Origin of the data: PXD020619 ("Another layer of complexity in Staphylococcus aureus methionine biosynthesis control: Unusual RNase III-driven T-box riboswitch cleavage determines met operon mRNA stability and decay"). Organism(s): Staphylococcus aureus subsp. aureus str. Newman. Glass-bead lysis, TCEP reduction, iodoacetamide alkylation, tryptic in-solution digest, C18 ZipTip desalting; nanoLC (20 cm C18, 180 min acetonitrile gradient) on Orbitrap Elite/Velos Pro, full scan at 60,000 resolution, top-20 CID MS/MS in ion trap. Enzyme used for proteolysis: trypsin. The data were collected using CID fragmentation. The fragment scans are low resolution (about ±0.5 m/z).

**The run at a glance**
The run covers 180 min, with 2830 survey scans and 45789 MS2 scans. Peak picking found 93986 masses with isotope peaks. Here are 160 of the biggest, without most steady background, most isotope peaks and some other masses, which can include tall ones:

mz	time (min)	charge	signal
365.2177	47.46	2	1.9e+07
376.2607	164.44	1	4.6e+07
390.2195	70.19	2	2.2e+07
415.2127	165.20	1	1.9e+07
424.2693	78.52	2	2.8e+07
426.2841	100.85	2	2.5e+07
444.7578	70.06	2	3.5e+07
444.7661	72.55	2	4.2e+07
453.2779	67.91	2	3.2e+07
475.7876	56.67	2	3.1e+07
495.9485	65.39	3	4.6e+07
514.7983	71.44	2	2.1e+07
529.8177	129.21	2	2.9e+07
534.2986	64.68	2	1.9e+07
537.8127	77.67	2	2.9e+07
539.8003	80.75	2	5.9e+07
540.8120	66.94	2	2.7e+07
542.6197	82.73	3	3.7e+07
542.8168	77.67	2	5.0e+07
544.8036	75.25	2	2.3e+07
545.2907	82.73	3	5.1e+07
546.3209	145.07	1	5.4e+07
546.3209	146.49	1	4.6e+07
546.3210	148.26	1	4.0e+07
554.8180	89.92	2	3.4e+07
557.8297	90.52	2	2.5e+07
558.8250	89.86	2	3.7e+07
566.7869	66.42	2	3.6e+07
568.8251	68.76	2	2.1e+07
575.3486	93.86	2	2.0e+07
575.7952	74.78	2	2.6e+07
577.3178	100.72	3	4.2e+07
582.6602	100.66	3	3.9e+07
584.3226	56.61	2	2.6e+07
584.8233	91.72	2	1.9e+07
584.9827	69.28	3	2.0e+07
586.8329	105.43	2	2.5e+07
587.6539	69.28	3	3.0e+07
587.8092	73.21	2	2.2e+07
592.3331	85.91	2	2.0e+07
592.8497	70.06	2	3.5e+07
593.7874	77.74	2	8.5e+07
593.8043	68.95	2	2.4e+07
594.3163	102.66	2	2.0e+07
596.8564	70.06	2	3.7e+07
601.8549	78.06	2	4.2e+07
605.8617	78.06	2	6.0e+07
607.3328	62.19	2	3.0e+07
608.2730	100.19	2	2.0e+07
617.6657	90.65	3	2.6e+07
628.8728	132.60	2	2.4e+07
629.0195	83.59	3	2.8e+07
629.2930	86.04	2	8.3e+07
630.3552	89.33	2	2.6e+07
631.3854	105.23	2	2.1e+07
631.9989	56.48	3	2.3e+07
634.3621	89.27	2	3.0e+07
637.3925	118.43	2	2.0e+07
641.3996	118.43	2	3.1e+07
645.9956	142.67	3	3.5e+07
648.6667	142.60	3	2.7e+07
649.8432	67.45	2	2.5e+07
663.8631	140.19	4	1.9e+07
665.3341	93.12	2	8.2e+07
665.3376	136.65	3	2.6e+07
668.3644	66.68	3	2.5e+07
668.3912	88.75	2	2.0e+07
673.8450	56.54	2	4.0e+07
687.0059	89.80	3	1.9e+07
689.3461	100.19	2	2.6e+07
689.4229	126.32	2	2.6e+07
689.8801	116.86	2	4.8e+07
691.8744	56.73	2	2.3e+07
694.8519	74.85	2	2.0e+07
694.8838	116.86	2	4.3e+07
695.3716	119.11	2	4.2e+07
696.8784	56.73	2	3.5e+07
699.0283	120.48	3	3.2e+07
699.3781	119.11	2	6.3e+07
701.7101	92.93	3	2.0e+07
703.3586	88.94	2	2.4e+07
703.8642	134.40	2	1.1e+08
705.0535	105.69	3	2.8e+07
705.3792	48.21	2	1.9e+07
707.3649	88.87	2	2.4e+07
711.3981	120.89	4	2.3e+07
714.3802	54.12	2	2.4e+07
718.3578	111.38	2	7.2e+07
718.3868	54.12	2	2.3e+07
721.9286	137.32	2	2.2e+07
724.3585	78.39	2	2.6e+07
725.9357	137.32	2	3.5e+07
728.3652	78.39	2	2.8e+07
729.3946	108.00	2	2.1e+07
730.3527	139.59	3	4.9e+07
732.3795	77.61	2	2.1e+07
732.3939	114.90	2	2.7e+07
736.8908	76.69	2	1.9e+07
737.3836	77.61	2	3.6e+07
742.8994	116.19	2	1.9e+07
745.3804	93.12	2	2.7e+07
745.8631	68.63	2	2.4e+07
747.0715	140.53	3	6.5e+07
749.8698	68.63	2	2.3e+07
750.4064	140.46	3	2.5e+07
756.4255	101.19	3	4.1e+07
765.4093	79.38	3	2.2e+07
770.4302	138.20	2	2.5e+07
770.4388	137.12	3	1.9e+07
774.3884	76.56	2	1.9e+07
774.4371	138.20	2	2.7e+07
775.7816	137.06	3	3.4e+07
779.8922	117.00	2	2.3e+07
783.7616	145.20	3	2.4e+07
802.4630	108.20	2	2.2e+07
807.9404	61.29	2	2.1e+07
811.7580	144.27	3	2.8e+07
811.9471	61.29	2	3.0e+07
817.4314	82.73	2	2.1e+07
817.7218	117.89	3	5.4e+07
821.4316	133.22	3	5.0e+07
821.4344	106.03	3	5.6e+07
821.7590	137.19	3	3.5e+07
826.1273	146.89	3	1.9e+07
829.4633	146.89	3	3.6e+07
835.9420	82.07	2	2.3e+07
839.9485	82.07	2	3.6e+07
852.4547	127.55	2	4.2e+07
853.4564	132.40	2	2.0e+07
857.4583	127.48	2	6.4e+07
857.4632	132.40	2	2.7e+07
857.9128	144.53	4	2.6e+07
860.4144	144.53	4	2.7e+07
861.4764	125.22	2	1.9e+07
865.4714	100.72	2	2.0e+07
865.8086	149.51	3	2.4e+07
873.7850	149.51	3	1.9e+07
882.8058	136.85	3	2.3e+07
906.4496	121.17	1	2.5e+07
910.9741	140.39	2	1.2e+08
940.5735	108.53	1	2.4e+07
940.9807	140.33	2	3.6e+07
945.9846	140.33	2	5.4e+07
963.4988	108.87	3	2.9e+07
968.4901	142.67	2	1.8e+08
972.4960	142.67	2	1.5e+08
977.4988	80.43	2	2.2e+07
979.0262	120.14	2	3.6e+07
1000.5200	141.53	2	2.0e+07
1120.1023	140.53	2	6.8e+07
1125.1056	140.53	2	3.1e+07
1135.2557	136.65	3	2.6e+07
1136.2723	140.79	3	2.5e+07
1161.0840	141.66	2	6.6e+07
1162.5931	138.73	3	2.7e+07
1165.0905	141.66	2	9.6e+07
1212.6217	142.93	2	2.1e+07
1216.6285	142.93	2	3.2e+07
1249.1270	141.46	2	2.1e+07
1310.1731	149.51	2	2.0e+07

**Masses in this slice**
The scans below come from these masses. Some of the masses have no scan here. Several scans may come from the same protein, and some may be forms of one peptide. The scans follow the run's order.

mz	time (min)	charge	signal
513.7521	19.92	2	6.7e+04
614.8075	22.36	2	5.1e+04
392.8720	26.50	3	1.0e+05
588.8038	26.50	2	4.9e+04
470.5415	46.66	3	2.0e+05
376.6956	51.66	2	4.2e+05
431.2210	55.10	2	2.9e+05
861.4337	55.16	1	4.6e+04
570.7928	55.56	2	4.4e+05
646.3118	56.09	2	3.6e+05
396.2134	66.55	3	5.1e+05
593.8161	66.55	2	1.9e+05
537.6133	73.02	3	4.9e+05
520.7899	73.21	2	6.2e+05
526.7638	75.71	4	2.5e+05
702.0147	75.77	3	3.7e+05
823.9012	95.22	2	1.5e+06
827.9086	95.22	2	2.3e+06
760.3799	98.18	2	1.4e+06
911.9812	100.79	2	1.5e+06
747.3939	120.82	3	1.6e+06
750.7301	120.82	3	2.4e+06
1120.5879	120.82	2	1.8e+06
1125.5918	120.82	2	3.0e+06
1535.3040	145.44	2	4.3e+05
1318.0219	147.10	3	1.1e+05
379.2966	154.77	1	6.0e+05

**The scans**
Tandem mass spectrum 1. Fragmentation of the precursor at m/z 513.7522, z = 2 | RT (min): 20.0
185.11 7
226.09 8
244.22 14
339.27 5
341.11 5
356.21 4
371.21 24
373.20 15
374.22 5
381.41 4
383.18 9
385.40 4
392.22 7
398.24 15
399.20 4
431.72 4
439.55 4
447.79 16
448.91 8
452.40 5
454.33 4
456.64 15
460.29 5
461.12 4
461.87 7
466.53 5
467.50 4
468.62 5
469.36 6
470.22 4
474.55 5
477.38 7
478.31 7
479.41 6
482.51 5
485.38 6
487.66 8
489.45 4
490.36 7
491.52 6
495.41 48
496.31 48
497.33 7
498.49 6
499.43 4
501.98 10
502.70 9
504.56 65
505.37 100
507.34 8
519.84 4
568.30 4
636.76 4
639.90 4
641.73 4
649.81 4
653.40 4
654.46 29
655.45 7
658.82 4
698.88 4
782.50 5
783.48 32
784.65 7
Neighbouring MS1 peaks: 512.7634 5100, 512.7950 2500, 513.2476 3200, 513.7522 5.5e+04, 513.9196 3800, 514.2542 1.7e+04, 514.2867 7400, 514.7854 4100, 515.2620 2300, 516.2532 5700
Assignments: 185.11 is y1, 371.21 is y3, 507.34 is y4, 654.46 is y5, 783.48 is y6, 456.64 is y7(2+), 244.22 is b2, 373.20 is b3, 490.36 is y4-NH3, 447.79 is y7-H2O(2+), 226.09 is b2-H2O, 356.21 is b3-NH3, 504.56 is precursor-H2O(2+), 374.22 is b3 isotope, 655.45 is y5 isotope, 784.65 is y6 isotope
Peptide: NEEFK[Label:13C(6)15N(2)]GER[Label:13C(6)15N(4)]
Confidence: confident, 99%
Source protein: 2,3-bisphosphoglycerate-independent phosphoglycerate mutase (gpmI, P64269)

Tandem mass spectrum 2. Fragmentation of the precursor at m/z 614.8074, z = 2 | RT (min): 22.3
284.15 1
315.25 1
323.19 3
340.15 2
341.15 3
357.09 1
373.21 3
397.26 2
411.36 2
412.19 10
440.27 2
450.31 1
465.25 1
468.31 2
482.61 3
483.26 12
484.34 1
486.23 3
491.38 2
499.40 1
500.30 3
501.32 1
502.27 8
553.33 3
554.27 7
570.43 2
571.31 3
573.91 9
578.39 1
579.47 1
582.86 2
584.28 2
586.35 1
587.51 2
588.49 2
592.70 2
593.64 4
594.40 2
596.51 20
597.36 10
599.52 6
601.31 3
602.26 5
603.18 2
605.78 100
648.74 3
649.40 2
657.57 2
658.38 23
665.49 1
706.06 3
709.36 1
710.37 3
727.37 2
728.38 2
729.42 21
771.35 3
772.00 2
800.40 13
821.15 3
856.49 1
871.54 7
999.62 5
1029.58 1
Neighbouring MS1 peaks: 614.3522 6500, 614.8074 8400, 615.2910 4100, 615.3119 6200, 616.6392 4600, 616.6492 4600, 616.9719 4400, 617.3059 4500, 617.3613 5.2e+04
Assignments: no assignments
Peptide: no reliable match

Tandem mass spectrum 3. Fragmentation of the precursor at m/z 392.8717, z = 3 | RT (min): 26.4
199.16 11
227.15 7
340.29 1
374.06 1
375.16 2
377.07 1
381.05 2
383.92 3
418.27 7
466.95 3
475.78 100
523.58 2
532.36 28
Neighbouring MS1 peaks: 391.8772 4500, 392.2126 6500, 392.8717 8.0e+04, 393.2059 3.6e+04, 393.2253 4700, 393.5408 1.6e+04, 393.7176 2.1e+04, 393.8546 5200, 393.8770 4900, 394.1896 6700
Assignments: 418.27 is y7(2+), 475.78 is y8(2+), 532.36 is y9(2+), 227.15 is b2, 375.16 is b7(2+), 466.95 is y8-H2O(2+), 199.16 is a2
Peptide: IIDGVHNNER[Label:13C(6)15N(4)]
Confidence: confident, 99%
Source protein: Probable endonuclease 4 (nfo, A6QHA0)

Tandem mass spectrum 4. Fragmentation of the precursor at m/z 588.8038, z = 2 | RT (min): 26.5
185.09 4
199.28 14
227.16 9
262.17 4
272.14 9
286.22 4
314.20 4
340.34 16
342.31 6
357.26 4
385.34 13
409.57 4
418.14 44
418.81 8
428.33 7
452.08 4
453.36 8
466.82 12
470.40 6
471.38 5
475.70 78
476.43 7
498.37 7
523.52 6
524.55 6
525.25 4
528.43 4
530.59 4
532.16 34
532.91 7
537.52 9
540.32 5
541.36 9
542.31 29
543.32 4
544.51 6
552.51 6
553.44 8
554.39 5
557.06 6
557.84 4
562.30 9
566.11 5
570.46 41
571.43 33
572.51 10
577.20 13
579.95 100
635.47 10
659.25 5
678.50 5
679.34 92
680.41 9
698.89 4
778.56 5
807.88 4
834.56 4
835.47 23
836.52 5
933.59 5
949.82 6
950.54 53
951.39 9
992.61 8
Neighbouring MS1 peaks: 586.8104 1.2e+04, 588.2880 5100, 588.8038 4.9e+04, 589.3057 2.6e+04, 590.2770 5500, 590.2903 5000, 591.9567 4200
Same neutral mass as scan 3, at another charge and at about the same time. Recurring here: scan 3's b2, y7(2+), y8(2+) and y9(2+).
Assignments: 185.09 is y1, 428.33 is y3, 542.31 is y4, 679.34 is y5, 340.34 is y5(2+), 778.56 is y6, 835.47 is y7, 418.14 is y7(2+), 950.54 is y8, 475.70 is y8(2+), 532.16 is y9(2+), 227.16 is b2, 342.31 is b3, 498.37 is b5, 635.47 is b6, 992.61 is b9, 525.25 is y4-NH3, 466.82 is y8-H2O(2+), 199.28 is a2, 579.95 is precursor-H2O(2+), 543.32 is y4 isotope, 680.41 is y5 isotope, 836.52 is y7 isotope, 951.39 is y8 isotope
Peptide: IIDGVHNNER[Label:13C(6)15N(4)]
Confidence: confident, 99%
Source protein: Probable endonuclease 4 (nfo, A6QHA0)

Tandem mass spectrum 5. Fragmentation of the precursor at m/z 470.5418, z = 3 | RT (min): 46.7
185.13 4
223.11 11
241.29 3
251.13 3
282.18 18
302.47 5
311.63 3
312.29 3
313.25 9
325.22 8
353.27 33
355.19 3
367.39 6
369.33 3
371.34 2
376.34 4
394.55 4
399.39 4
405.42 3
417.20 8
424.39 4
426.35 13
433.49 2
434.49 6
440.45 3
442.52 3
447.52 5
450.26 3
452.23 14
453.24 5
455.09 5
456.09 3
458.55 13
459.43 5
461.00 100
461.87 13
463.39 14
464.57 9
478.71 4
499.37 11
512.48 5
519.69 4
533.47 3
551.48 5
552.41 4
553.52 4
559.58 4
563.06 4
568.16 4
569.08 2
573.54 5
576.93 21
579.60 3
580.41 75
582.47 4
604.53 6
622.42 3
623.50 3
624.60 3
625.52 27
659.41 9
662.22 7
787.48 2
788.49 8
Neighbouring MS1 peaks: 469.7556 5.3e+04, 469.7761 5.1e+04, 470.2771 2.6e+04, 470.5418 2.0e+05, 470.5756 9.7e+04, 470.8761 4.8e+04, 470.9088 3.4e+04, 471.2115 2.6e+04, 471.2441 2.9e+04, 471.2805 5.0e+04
Assignments: 185.13 is y1, 313.25 is y3, 499.37 is y4, 659.41 is y5, 788.49 is y6, 463.39 is y7(2+), 576.93 is y9(2+), 625.52 is y10(2+), 622.42 is b5
Peptide: C[Carbamidomethyl]PNIHEC[Carbamidomethyl]WGAR[Label:13C(6)15N(4)]
Confidence: confident, 99%
Source protein: Lipoyl synthase (lipA, A6QFD6)

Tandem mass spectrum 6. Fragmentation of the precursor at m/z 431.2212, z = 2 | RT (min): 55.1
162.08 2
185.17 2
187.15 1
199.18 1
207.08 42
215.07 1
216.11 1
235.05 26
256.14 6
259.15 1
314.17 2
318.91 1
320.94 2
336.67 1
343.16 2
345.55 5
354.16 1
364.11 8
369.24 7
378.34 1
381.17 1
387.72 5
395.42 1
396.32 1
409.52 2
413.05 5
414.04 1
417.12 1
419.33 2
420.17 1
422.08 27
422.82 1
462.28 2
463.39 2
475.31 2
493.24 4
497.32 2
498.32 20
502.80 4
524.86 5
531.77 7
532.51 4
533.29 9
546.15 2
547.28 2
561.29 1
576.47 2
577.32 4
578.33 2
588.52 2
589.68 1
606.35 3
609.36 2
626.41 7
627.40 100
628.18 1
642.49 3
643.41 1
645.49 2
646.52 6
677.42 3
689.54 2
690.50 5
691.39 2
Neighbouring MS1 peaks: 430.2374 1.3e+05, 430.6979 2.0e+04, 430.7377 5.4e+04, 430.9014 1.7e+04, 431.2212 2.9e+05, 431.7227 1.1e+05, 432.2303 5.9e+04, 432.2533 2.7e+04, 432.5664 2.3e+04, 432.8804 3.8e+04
Assignments: 185.17 is y1, 256.14 is y2, 369.24 is y3, 498.32 is y4, 627.40 is y5, 387.72 is y6(2+), 235.05 is b2, 364.11 is b3, 493.24 is b4, 606.35 is b5, 677.42 is b6, 609.36 is y5-H2O, 207.08 is a2, 422.08 is precursor-H2O(2+)
Peptide: SFEELAR[Label:13C(6)15N(4)]
Confidence: confident, 99%
Source protein: Probable endonuclease 4 (nfo, A6QHA0)

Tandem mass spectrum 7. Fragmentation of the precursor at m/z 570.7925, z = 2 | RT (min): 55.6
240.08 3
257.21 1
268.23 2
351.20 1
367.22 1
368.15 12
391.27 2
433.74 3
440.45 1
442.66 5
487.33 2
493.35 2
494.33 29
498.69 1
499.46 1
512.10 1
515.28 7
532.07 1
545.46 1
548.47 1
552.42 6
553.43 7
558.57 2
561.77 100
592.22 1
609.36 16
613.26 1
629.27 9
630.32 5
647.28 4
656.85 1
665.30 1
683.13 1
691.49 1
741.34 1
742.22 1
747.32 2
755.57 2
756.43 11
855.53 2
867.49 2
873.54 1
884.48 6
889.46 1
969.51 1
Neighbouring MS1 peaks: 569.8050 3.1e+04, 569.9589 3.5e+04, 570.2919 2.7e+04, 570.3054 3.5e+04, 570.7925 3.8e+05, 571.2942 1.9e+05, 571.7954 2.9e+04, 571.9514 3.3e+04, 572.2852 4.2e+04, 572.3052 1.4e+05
Assignments: 494.33 is y4, 609.36 is y5, 756.43 is y6, 884.48 is y7, 442.66 is y7(2+), 647.28 is b5, 433.74 is y7-H2O(2+), 240.08 is b2-NH3, 368.15 is b3-NH3, 515.28 is b4-NH3, 629.27 is b5-H2O, 561.77 is precursor-H2O(2+)
Peptide: QQQFDPELK[Label:13C(6)15N(2)]
Confidence: confident, 99%
Source protein: Probable endonuclease 4 (nfo, A6QHA0)

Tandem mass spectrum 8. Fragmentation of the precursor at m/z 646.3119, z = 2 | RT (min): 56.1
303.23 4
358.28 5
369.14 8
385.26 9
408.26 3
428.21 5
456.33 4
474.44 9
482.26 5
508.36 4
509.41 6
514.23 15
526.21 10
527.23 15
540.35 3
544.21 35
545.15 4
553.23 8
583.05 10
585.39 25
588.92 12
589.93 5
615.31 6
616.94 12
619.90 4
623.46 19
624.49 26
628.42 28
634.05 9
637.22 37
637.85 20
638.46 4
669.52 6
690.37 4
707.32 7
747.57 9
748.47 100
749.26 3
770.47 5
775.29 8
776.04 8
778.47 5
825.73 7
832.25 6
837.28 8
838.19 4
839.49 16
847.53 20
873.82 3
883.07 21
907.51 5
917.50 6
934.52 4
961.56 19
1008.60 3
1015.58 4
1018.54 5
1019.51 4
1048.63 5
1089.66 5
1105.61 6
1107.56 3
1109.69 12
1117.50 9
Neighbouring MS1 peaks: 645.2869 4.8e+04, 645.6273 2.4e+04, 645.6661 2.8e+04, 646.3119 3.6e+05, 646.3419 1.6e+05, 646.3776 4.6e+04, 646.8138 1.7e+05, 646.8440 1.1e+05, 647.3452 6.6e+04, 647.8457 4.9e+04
Assignments: 385.26 is y3, 514.23 is y4, 585.39 is y5, 748.47 is y6, 847.53 is y7, 961.56 is y8, 1048.63 is y9, 1105.61 is y10, 588.92 is y11(2+), 544.21 is b6, 707.32 is b7, 778.47 is b8, 907.51 is b9, 1008.60 is b10, 1107.56 is b11, 428.21 is b5-NH3, 526.21 is b6-H2O, 527.23 is b6-NH3, 690.37 is b7-NH3, 1089.66 is b11-H2O, 303.23 is a4, 637.22 is precursor-H2O(2+), 545.15 is b6 isotope
Peptide: DAGSNVYAETVR[Label:13C(6)15N(4)]
Confidence: confident, 99%
Source protein: Lipoyl synthase (lipA, A6QFD6)

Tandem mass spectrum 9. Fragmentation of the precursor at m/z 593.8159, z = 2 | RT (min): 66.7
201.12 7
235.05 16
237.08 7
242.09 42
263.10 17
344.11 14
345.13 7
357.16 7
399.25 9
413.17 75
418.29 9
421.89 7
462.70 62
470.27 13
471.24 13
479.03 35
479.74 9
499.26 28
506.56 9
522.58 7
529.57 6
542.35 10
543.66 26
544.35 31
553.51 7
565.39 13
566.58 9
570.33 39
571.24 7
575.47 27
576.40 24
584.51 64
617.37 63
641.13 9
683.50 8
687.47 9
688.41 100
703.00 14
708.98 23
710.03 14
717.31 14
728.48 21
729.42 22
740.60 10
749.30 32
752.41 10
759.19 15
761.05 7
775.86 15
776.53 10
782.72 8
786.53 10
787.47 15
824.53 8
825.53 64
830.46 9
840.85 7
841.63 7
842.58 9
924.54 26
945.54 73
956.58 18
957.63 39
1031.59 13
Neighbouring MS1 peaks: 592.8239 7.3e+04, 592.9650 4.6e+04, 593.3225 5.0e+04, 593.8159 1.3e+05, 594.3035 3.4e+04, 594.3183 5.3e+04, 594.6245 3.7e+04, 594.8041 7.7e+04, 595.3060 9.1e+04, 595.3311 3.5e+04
Assignments: 242.09 is y2, 357.16 is y3, 470.27 is y4, 617.37 is y5, 688.41 is y6, 825.53 is y7, 413.17 is y7(2+), 924.54 is y8, 462.70 is y8(2+), 544.35 is y9(2+), 263.10 is b2, 499.26 is b4, 570.33 is b5, 717.31 is b6, 830.46 is b7, 945.54 is b8, 542.35 is a5, 584.51 is precursor-H2O(2+), 571.24 is b5 isotope
Peptide: VYVHAFLDGR[Label:13C(6)15N(4)]
Confidence: confident, 99%
Source protein: 2,3-bisphosphoglycerate-independent phosphoglycerate mutase (gpmI, P64269)

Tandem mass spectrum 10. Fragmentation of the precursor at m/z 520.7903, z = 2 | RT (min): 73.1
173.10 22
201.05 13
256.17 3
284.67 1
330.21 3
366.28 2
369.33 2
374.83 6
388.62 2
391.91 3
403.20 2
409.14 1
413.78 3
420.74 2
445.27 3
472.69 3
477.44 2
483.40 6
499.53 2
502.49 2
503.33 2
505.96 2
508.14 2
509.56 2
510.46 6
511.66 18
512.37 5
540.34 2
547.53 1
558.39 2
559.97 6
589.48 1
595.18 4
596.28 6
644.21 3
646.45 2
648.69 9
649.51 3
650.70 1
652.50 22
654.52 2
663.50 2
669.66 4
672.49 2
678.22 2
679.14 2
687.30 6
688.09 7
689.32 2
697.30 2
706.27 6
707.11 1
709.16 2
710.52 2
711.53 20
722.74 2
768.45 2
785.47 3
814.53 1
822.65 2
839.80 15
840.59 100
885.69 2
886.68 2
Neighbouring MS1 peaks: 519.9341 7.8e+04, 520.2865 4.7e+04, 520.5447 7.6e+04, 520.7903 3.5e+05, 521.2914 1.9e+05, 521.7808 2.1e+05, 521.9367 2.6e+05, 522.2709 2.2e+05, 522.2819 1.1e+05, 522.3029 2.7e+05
Assignments: 256.17 is y2, 369.33 is y3, 483.40 is y4, 711.53 is y6, 840.59 is y7, 477.44 is y8(2+), 201.05 is b2, 330.21 is b3, 445.27 is b4, 558.39 is b5, 672.49 is b6, 785.47 is b7, 886.68 is b8, 822.65 is y7-H2O, 768.45 is b7-NH3, 173.10 is a2, 511.66 is precursor-H2O(2+)
Peptide: SIEDLNITK[Label:13C(6)15N(2)]
Confidence: confident, 99%
Source protein: Probable endonuclease 4 (nfo, A6QHA0)

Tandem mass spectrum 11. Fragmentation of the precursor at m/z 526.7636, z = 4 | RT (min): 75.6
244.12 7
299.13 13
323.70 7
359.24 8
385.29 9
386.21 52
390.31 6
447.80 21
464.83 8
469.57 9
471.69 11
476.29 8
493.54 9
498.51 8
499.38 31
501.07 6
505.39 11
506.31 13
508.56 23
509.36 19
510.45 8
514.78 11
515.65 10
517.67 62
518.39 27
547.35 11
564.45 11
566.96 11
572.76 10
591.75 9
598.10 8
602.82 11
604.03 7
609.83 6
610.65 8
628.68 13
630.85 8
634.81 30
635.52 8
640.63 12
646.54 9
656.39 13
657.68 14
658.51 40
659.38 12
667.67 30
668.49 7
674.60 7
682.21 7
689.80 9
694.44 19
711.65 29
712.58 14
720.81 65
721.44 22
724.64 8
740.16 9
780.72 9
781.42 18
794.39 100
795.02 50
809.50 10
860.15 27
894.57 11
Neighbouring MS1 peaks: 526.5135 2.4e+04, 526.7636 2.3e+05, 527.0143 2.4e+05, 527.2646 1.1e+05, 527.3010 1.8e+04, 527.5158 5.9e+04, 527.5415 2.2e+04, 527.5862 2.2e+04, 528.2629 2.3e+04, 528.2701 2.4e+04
Assignments: 299.13 is y3, 386.21 is y4, 464.83 is y8(2+), 720.81 is b12(2+), 794.39 is b13(2+), 860.15 is b14(2+)
Peptide: IAETEK[Label:13C(6)15N(2)]YPHVTYFMSGGR[Label:13C(6)15N(4)]
Confidence: confident, 99%
Source protein: 2,3-bisphosphoglycerate-independent phosphoglycerate mutase (gpmI, P64269)

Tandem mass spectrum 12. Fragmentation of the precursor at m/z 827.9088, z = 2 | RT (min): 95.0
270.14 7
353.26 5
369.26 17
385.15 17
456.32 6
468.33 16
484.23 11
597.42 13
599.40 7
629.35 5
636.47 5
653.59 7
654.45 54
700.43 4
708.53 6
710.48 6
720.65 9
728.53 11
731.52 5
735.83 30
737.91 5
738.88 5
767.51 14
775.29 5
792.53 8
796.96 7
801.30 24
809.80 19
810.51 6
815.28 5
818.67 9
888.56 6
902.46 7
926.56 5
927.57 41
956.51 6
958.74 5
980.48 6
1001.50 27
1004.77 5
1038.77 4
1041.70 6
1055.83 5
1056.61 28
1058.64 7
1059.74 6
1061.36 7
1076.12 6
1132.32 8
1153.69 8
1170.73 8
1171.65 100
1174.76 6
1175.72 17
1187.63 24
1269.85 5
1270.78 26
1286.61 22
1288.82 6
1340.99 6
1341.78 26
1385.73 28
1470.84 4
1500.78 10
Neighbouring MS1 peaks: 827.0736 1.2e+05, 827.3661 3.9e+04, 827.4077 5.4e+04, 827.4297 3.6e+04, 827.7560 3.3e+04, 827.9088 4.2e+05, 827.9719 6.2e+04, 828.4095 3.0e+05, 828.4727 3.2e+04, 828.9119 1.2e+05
Assignments: 270.14 is y2, 369.26 is y3, 468.33 is y4, 597.42 is y5, 654.45 is y6, 767.51 is y7, 927.57 is y8, 1056.61 is y9, 1171.65 is y10, 1270.78 is y11, 1341.78 is y12, 1470.84 is y13, 735.83 is y13(2+), 792.53 is y14(2+), 385.15 is b4, 484.23 is b5, 599.40 is b6, 728.53 is b7, 888.56 is b8, 1001.50 is b9, 1058.64 is b10, 1187.63 is b11, 1286.61 is b12, 1385.73 is b13, 1500.78 is b14, 636.47 is y6-H2O, 1153.69 is y10-H2O, 710.48 is b7-H2O, 456.32 is a5, 700.43 is a7, 1059.74 is b10 isotope
Peptide: AIEAVDEC[Carbamidomethyl]LGEVVDK[Label:13C(6)15N(2)]
Confidence: confident, 99%
Source protein: 2,3-bisphosphoglycerate-independent phosphoglycerate mutase (gpmI, P64269)

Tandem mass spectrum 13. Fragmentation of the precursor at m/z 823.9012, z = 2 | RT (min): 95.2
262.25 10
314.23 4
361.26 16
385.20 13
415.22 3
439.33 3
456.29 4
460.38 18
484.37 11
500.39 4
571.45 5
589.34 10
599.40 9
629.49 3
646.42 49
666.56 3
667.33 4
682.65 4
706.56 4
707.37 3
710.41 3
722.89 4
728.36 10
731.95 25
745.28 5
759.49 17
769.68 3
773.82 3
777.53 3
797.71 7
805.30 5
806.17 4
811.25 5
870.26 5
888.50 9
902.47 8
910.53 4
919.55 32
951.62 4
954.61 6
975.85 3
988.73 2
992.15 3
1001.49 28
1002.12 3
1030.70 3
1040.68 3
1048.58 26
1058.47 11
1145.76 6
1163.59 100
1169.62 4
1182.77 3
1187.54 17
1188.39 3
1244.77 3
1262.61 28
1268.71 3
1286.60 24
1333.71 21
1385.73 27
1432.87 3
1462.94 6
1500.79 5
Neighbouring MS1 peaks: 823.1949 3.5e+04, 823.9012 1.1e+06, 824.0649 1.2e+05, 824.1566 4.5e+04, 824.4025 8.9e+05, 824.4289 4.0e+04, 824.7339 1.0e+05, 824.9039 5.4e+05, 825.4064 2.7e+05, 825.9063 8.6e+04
Compared with scan 12, this peptide measures about 8.02 Da lighter. The peaks in common include scan 12's b7, b8, b9, b10, b11, b12, b13 and b14. Moved by the same mass: that scan's y2 to 262.25, y3 to 361.26, y4 to 460.38, y5 to 589.34, y6 to 646.42.
Assignments: 262.25 is y2, 361.26 is y3, 460.38 is y4, 589.34 is y5, 646.42 is y6, 759.49 is y7, 919.55 is y8, 1048.58 is y9, 1163.59 is y10, 1262.61 is y11, 1333.71 is y12, 667.33 is y12(2+), 731.95 is y13(2+), 314.23 is b3, 385.20 is b4, 484.37 is b5, 599.40 is b6, 728.36 is b7, 888.50 is b8, 1001.49 is b9, 1058.47 is b10, 1187.54 is b11, 1286.60 is b12, 1385.73 is b13, 1500.79 is b14, 902.47 is y8-NH3, 1244.77 is y11-H2O, 710.41 is b7-H2O, 1040.68 is b10-H2O, 1169.62 is b11-H2O, 1268.71 is b12-H2O, 456.29 is a5, 1188.39 is b11 isotope
Peptide: AIEAVDEC[Carbamidomethyl]LGEVVDK
Confidence: confident, 99%
Source protein: 2,3-bisphosphoglycerate-independent phosphoglycerate mutase (gpmI, P64269)

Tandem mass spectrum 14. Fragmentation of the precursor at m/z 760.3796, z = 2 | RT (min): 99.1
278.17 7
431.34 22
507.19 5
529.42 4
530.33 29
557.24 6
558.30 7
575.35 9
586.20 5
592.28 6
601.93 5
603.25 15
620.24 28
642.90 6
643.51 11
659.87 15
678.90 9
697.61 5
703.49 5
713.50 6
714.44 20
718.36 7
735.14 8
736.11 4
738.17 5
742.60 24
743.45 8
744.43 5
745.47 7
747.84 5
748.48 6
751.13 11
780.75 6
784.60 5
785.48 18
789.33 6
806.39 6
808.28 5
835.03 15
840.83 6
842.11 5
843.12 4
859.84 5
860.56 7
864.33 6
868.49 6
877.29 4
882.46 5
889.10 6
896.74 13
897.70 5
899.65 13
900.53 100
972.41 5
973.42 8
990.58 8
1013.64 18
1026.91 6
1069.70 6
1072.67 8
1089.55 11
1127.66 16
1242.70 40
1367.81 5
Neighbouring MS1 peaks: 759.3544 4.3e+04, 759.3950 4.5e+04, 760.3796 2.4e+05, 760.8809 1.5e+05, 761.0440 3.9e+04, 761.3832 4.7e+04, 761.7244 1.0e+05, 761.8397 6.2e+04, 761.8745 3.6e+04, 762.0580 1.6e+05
Assignments: 431.34 is y3, 530.33 is y4, 643.51 is y5, 714.44 is y6, 785.48 is y7, 900.53 is y8, 1013.64 is y9, 1127.66 is y10, 1242.70 is y11, 678.90 is y12(2+), 278.17 is b2, 507.19 is b4, 620.24 is b5, 806.39 is b7, 877.29 is b8, 990.58 is b9, 1089.55 is b10, 882.46 is y8-H2O, 603.25 is b5-NH3, 718.36 is b6-NH3, 789.33 is b7-NH3, 972.41 is b9-H2O, 973.42 is b9-NH3, 1072.67 is b10-NH3, 592.28 is a5
Peptide: YNDNIDAAIVFEK[Label:13C(6)15N(2)]
Confidence: confident, 99%
Source protein: 2,3-bisphosphoglycerate-independent phosphoglycerate mutase (gpmI, P64269)

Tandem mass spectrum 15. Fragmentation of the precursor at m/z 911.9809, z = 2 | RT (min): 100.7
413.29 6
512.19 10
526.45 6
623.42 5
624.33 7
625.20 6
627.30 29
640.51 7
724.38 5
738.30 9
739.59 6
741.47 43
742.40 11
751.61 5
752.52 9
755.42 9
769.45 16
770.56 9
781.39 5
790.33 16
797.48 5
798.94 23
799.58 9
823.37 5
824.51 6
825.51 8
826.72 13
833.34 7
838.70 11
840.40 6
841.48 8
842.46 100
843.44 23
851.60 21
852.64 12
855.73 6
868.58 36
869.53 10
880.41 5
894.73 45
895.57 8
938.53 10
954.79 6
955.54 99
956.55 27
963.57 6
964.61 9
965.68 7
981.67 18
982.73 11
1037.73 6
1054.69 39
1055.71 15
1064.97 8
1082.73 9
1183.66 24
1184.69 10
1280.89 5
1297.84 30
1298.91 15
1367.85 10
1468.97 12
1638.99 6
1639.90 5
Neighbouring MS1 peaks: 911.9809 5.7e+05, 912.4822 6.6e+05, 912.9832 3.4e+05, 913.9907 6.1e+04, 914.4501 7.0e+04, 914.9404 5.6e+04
Assignments: 512.19 is y4, 627.30 is y5, 741.47 is y6, 842.46 is y7, 955.54 is y8, 1054.69 is y9, 1183.66 is y10, 1297.84 is y11, 798.94 is y14(2+), 855.73 is y15(2+), 413.29 is b4, 526.45 is b5, 640.51 is b6, 769.45 is b7, 868.58 is b8, 981.67 is b9, 1082.73 is b10, 1638.99 is b15, 724.38 is y6-NH3, 824.51 is y7-H2O, 825.51 is y7-NH3, 938.53 is y8-NH3, 1037.73 is y9-NH3, 623.42 is b6-NH3, 751.61 is b7-H2O, 752.52 is b7-NH3, 851.60 is b8-NH3, 963.57 is b9-H2O, 964.61 is b9-NH3, 742.40 is y6 isotope, 770.56 is b7 isotope, 843.44 is y7 isotope, 852.64 is b8-NH3 isotope, 869.53 is b8 isotope, 956.55 is y8 isotope, 982.73 is b9 isotope, 1055.71 is y9 isotope, 1184.69 is y10 isotope, 1298.91 is y11 isotope, 1639.90 is b15 isotope
Peptide: IIEGLNEVLTNDNNVR[Label:13C(6)15N(4)]
Confidence: confident, 99%
Source protein: Probable endonuclease 4 (nfo, A6QHA0)

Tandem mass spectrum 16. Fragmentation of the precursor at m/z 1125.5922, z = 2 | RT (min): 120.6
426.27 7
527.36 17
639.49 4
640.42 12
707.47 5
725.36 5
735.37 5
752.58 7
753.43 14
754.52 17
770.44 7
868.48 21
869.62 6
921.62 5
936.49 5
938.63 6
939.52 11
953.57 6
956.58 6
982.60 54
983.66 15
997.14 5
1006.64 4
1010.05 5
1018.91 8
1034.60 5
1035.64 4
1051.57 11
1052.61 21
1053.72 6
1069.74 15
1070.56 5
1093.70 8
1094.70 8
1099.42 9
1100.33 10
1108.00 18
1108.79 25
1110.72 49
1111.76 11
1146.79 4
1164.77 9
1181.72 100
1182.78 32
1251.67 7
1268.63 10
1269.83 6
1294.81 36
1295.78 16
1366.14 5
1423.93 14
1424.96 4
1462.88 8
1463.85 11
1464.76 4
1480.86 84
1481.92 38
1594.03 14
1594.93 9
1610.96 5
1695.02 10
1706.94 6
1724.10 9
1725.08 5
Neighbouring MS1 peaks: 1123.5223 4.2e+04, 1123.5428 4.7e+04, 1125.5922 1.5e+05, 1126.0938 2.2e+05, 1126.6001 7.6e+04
Assignments: 426.27 is y3, 527.36 is y4, 754.52 is y6, 868.48 is y7, 982.60 is y8, 1110.72 is y9, 1181.72 is y10, 1294.81 is y11, 1423.93 is y12, 1480.86 is y13, 1594.03 is y14, 1695.02 is y15, 1018.91 is y18(2+), 770.44 is b7, 956.58 is b9, 1069.74 is b10, 1268.63 is b12, 1610.96 is b15, 1093.70 is y9-NH3, 1164.77 is y10-NH3, 1462.88 is y13-H2O, 1463.85 is y13-NH3, 639.49 is b6-H2O, 752.58 is b7-H2O, 753.43 is b7-NH3, 938.63 is b9-H2O, 939.52 is b9-NH3, 1051.57 is b10-H2O, 1052.61 is b10-NH3, 1251.67 is b12-NH3, 1706.94 is b16-NH3, 640.42 is b6-NH3 or y5, 869.62 is y7 isotope, 983.66 is y8 isotope, 1053.72 is b10-NH3 isotope, 1070.56 is b10 isotope, 1111.76 is y9 isotope, 1182.78 is y10 isotope, 1295.78 is y11 isotope, 1424.96 is y12 isotope, 1464.76 is y13-NH3 isotope, 1481.92 is y13 isotope, 1594.93 is y14 isotope
Peptide: VDLNNTIGEIAQNNNLTQLR[Label:13C(6)15N(4)]
Confidence: confident, 99%
Source protein: 2,3-bisphosphoglycerate-independent phosphoglycerate mutase (gpmI, P64269)

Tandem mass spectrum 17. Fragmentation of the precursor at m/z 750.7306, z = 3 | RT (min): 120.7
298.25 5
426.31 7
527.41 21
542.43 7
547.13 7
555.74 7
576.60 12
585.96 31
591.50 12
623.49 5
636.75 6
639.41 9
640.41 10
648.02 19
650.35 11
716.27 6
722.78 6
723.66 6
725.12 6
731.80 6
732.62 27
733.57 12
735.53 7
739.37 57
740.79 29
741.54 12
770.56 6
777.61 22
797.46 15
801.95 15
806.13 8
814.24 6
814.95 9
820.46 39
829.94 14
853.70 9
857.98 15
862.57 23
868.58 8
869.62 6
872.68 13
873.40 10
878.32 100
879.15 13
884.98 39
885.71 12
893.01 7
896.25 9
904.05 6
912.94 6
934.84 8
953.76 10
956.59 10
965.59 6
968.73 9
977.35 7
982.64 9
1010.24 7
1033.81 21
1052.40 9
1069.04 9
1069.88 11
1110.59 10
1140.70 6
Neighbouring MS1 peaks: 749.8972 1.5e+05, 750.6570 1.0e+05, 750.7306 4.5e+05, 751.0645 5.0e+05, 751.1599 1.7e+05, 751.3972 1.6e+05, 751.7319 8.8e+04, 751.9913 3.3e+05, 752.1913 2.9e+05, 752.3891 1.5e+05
Same neutral mass as scan 16, in a different charge state and at about the same time. The peaks in common include scan 16's b7, b9, y3, y4, y7, y8 and y9.
Assignments: 298.25 is y2, 426.31 is y3, 527.41 is y4, 640.41 is y5, 868.58 is y7, 982.64 is y8, 1110.59 is y9, 591.50 is y10(2+), 648.02 is y11(2+), 740.79 is y13(2+), 797.46 is y14(2+), 770.56 is b7, 956.59 is b9, 1140.70 is b11, 806.13 is b15(2+), 862.57 is b16(2+), 912.94 is b17(2+), 1033.81 is b19(2+), 965.59 is y8-NH3, 853.70 is b16-H2O(2+), 904.05 is b17-H2O(2+)
Peptide: VDLNNTIGEIAQNNNLTQLR[Label:13C(6)15N(4)]
Confidence: confident, 99%
Source protein: 2,3-bisphosphoglycerate-independent phosphoglycerate mutase (gpmI, P64269)

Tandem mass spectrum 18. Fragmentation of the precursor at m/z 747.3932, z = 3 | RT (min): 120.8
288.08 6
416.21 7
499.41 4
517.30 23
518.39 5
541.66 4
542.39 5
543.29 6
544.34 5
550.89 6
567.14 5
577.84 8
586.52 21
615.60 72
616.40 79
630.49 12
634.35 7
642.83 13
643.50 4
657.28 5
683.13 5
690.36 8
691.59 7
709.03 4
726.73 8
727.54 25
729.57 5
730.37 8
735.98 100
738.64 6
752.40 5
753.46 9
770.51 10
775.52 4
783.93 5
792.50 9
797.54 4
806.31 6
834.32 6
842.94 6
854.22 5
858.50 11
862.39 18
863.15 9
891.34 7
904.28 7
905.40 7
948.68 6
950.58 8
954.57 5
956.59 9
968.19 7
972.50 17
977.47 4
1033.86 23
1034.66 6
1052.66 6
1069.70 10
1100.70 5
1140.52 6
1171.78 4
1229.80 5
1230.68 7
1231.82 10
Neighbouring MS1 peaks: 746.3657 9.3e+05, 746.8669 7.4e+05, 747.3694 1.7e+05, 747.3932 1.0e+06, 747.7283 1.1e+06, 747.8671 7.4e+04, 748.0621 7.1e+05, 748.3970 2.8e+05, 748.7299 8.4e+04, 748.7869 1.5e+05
Against scan 16, this peptide measures about 10.01 Da lighter. Shared peaks include that scan's b7, b9 and b10. Moved by the same mass: scan 16's y3 to 416.21, y4 to 517.30, y7 to 858.50, y8 to 972.50, y9 to 1100.70.
Assignments: 416.21 is y3, 517.30 is y4, 630.49 is y5, 858.50 is y7, 972.50 is y8, 1100.70 is y9, 1171.78 is y10, 586.52 is y10(2+), 642.83 is y11(2+), 735.98 is y13(2+), 792.50 is y14(2+), 842.94 is y15(2+), 657.28 is b6, 770.51 is b7, 956.59 is b9, 1069.70 is b10, 1140.52 is b11, 862.39 is b16(2+), 1033.86 is b19(2+), 499.41 is y4-H2O, 954.57 is y8-H2O, 752.40 is b7-H2O, 753.46 is b7-NH3, 518.39 is y4 isotope
Peptide: VDLNNTIGEIAQNNNLTQLR
Confidence: confident, 99%
Source protein: 2,3-bisphosphoglycerate-independent phosphoglycerate mutase (gpmI, P64269)

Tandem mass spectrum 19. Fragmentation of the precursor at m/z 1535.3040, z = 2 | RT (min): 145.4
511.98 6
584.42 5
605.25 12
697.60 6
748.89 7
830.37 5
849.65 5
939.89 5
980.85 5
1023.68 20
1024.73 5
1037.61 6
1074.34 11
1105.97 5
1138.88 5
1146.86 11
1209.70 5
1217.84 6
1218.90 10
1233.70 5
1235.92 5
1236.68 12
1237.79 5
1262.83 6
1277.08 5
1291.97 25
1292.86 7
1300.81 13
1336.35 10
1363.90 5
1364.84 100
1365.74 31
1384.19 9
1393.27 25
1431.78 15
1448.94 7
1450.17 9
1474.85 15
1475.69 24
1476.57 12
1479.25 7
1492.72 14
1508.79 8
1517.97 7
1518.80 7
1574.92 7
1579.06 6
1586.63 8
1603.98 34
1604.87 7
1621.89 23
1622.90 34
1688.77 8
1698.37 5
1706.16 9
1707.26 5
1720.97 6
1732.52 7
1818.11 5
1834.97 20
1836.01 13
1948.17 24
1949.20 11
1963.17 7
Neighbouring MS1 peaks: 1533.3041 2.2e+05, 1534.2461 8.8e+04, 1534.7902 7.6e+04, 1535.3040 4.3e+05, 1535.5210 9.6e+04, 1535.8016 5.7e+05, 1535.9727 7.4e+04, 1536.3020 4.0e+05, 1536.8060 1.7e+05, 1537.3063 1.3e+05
Assignments: 605.25 is y5, 1023.68 is y9, 1138.88 is y10, 1364.84 is y12, 1492.72 is y13, 1621.89 is y14, 1720.97 is y15, 1834.97 is y16, 1948.17 is y17, 1300.81 is y23(2+), 1336.35 is y24(2+), 1450.17 is y26(2+), 1235.92 is b12, 1448.94 is b14, 1706.16 is b16, 1474.85 is y13-H2O, 1475.69 is y13-NH3, 1818.11 is y16-NH3, 1291.97 is y23-H2O(2+), 1217.84 is b12-H2O, 1431.78 is b14-NH3, 1024.73 is y9 isotope, 1365.74 is y12 isotope, 1476.57 is y13-NH3 isotope, 1707.26 is b16 isotope, 1836.01 is y16 isotope, 1949.20 is y17 isotope
Peptide: LGDLAPTLLDLLNVEQPEDMTGESLIK[Label:13C(6)15N(2)]H
Confidence: probable, 90%
Source protein: 2,3-bisphosphoglycerate-independent phosphoglycerate mutase (gpmI, P64269)

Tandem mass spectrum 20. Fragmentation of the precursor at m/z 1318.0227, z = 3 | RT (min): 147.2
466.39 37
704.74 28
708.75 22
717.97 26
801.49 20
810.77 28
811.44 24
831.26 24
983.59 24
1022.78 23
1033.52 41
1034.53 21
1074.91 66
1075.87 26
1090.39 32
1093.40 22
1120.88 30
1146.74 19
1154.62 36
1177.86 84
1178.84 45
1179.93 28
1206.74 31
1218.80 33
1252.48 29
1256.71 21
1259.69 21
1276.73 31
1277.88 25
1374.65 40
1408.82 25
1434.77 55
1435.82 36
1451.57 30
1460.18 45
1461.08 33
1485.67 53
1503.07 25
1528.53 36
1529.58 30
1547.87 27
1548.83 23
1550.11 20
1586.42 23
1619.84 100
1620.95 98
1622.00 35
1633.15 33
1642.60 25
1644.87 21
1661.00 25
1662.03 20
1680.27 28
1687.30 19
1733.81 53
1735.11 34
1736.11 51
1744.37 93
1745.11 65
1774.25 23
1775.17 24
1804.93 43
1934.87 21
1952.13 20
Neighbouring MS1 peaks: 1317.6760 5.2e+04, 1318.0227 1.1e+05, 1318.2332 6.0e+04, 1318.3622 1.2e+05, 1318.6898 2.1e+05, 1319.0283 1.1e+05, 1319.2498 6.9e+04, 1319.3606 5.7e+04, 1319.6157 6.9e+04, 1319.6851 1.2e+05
Assignments: 466.39 is y4, 983.59 is y9, 1276.73 is y12, 704.74 is y13(2+), 1619.84 is y15, 1733.81 is y16, 1804.93 is y17, 1952.13 is y18, 1033.52 is y19(2+), 1090.39 is y20(2+), 1146.74 is y21(2+), 1460.18 is y27(2+), 1206.74 is b11, 1434.77 is b13, 717.97 is b13(2+), 1547.87 is b14, 1661.00 is b15, 831.26 is b15(2+), 1074.91 is b19(2+), 1485.67 is b27(2+), 1744.37 is b32(2+), 1735.11 is b32-H2O(2+), 1259.69 is y23(2+) or y12-NH3, 1277.88 is y12 isotope, 1435.82 is b13 isotope, 1548.83 is b14 isotope, 1620.95 is y15 isotope, 1662.03 is b15 isotope
Peptide: DALLEELNK[Label:13C(6)15N(2)]GDLDLIILNFANPDMVGHSGMLEPTIK[Label:13C(6)15N(2)]
Confidence: confident, 99%
Source protein: 2,3-bisphosphoglycerate-independent phosphoglycerate mutase (gpmI, P64269)

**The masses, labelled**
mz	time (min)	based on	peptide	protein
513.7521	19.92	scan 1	NEEFK[Label:13C(6)15N(2)]GER[Label:13C(6)15N(4)]	gpmI
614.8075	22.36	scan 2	unassigned	-
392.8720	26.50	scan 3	IIDGVHNNER[Label:13C(6)15N(4)]	nfo
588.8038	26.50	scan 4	IIDGVHNNER[Label:13C(6)15N(4)]	nfo
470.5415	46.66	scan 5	C[Carbamidomethyl]PNIHEC[Carbamidomethyl]WGAR[Label:13C(6)15N(4)]	lipA
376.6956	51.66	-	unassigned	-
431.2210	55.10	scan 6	SFEELAR[Label:13C(6)15N(4)]	nfo
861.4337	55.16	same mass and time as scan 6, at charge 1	SFEELAR[Label:13C(6)15N(4)]	nfo
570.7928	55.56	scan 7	QQQFDPELK[Label:13C(6)15N(2)]	nfo
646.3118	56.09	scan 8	DAGSNVYAETVR[Label:13C(6)15N(4)]	lipA
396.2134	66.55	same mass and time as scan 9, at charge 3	VYVHAFLDGR[Label:13C(6)15N(4)]	gpmI
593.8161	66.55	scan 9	VYVHAFLDGR[Label:13C(6)15N(4)]	gpmI
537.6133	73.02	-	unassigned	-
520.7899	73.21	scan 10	SIEDLNITK[Label:13C(6)15N(2)]	nfo
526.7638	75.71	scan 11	IAETEK[Label:13C(6)15N(2)]YPHVTYFMSGGR[Label:13C(6)15N(4)]	gpmI
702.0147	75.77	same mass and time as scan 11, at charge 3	IAETEK[Label:13C(6)15N(2)]YPHVTYFMSGGR[Label:13C(6)15N(4)]	gpmI
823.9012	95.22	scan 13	AIEAVDEC[Carbamidomethyl]LGEVVDK	gpmI
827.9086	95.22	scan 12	AIEAVDEC[Carbamidomethyl]LGEVVDK[Label:13C(6)15N(2)]	gpmI
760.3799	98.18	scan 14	YNDNIDAAIVFEK[Label:13C(6)15N(2)]	gpmI
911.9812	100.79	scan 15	IIEGLNEVLTNDNNVR[Label:13C(6)15N(4)]	nfo
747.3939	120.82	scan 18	VDLNNTIGEIAQNNNLTQLR	gpmI
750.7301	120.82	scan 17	VDLNNTIGEIAQNNNLTQLR[Label:13C(6)15N(4)]	gpmI
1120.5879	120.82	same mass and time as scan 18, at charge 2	VDLNNTIGEIAQNNNLTQLR	gpmI
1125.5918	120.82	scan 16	VDLNNTIGEIAQNNNLTQLR[Label:13C(6)15N(4)]	gpmI
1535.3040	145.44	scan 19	LGDLAPTLLDLLNVEQPEDMTGESLIK[Label:13C(6)15N(2)]H	gpmI
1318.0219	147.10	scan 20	DALLEELNK[Label:13C(6)15N(2)]GDLDLIILNFANPDMVGHSGMLEPTIK[Label:13C(6)15N(2)]	gpmI
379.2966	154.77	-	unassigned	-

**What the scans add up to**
- Scans 1, 9, 11, 12, 13, 14, 16, 17, 18, 19 and 20: 8 peptides of 2,3-bisphosphoglycerate-independent phosphoglycerate mutase (gpmI, P64269). These scans cover residues 144-153, 292-350, 375-425 and 478-505 of its 505 residues.
- Scans 3, 4, 6, 7, 10 and 15: 5 peptides of Probable endonuclease 4 (nfo, A6QHA0). These scans cover residues 44-52, 125-140, 156-172 and 282-290 of its 296 residues.
- Scans 5 and 8: 2 peptides of Lipoyl synthase (lipA, A6QFD6). These scans cover residues 46-56 and 117-128 of its 305 residues.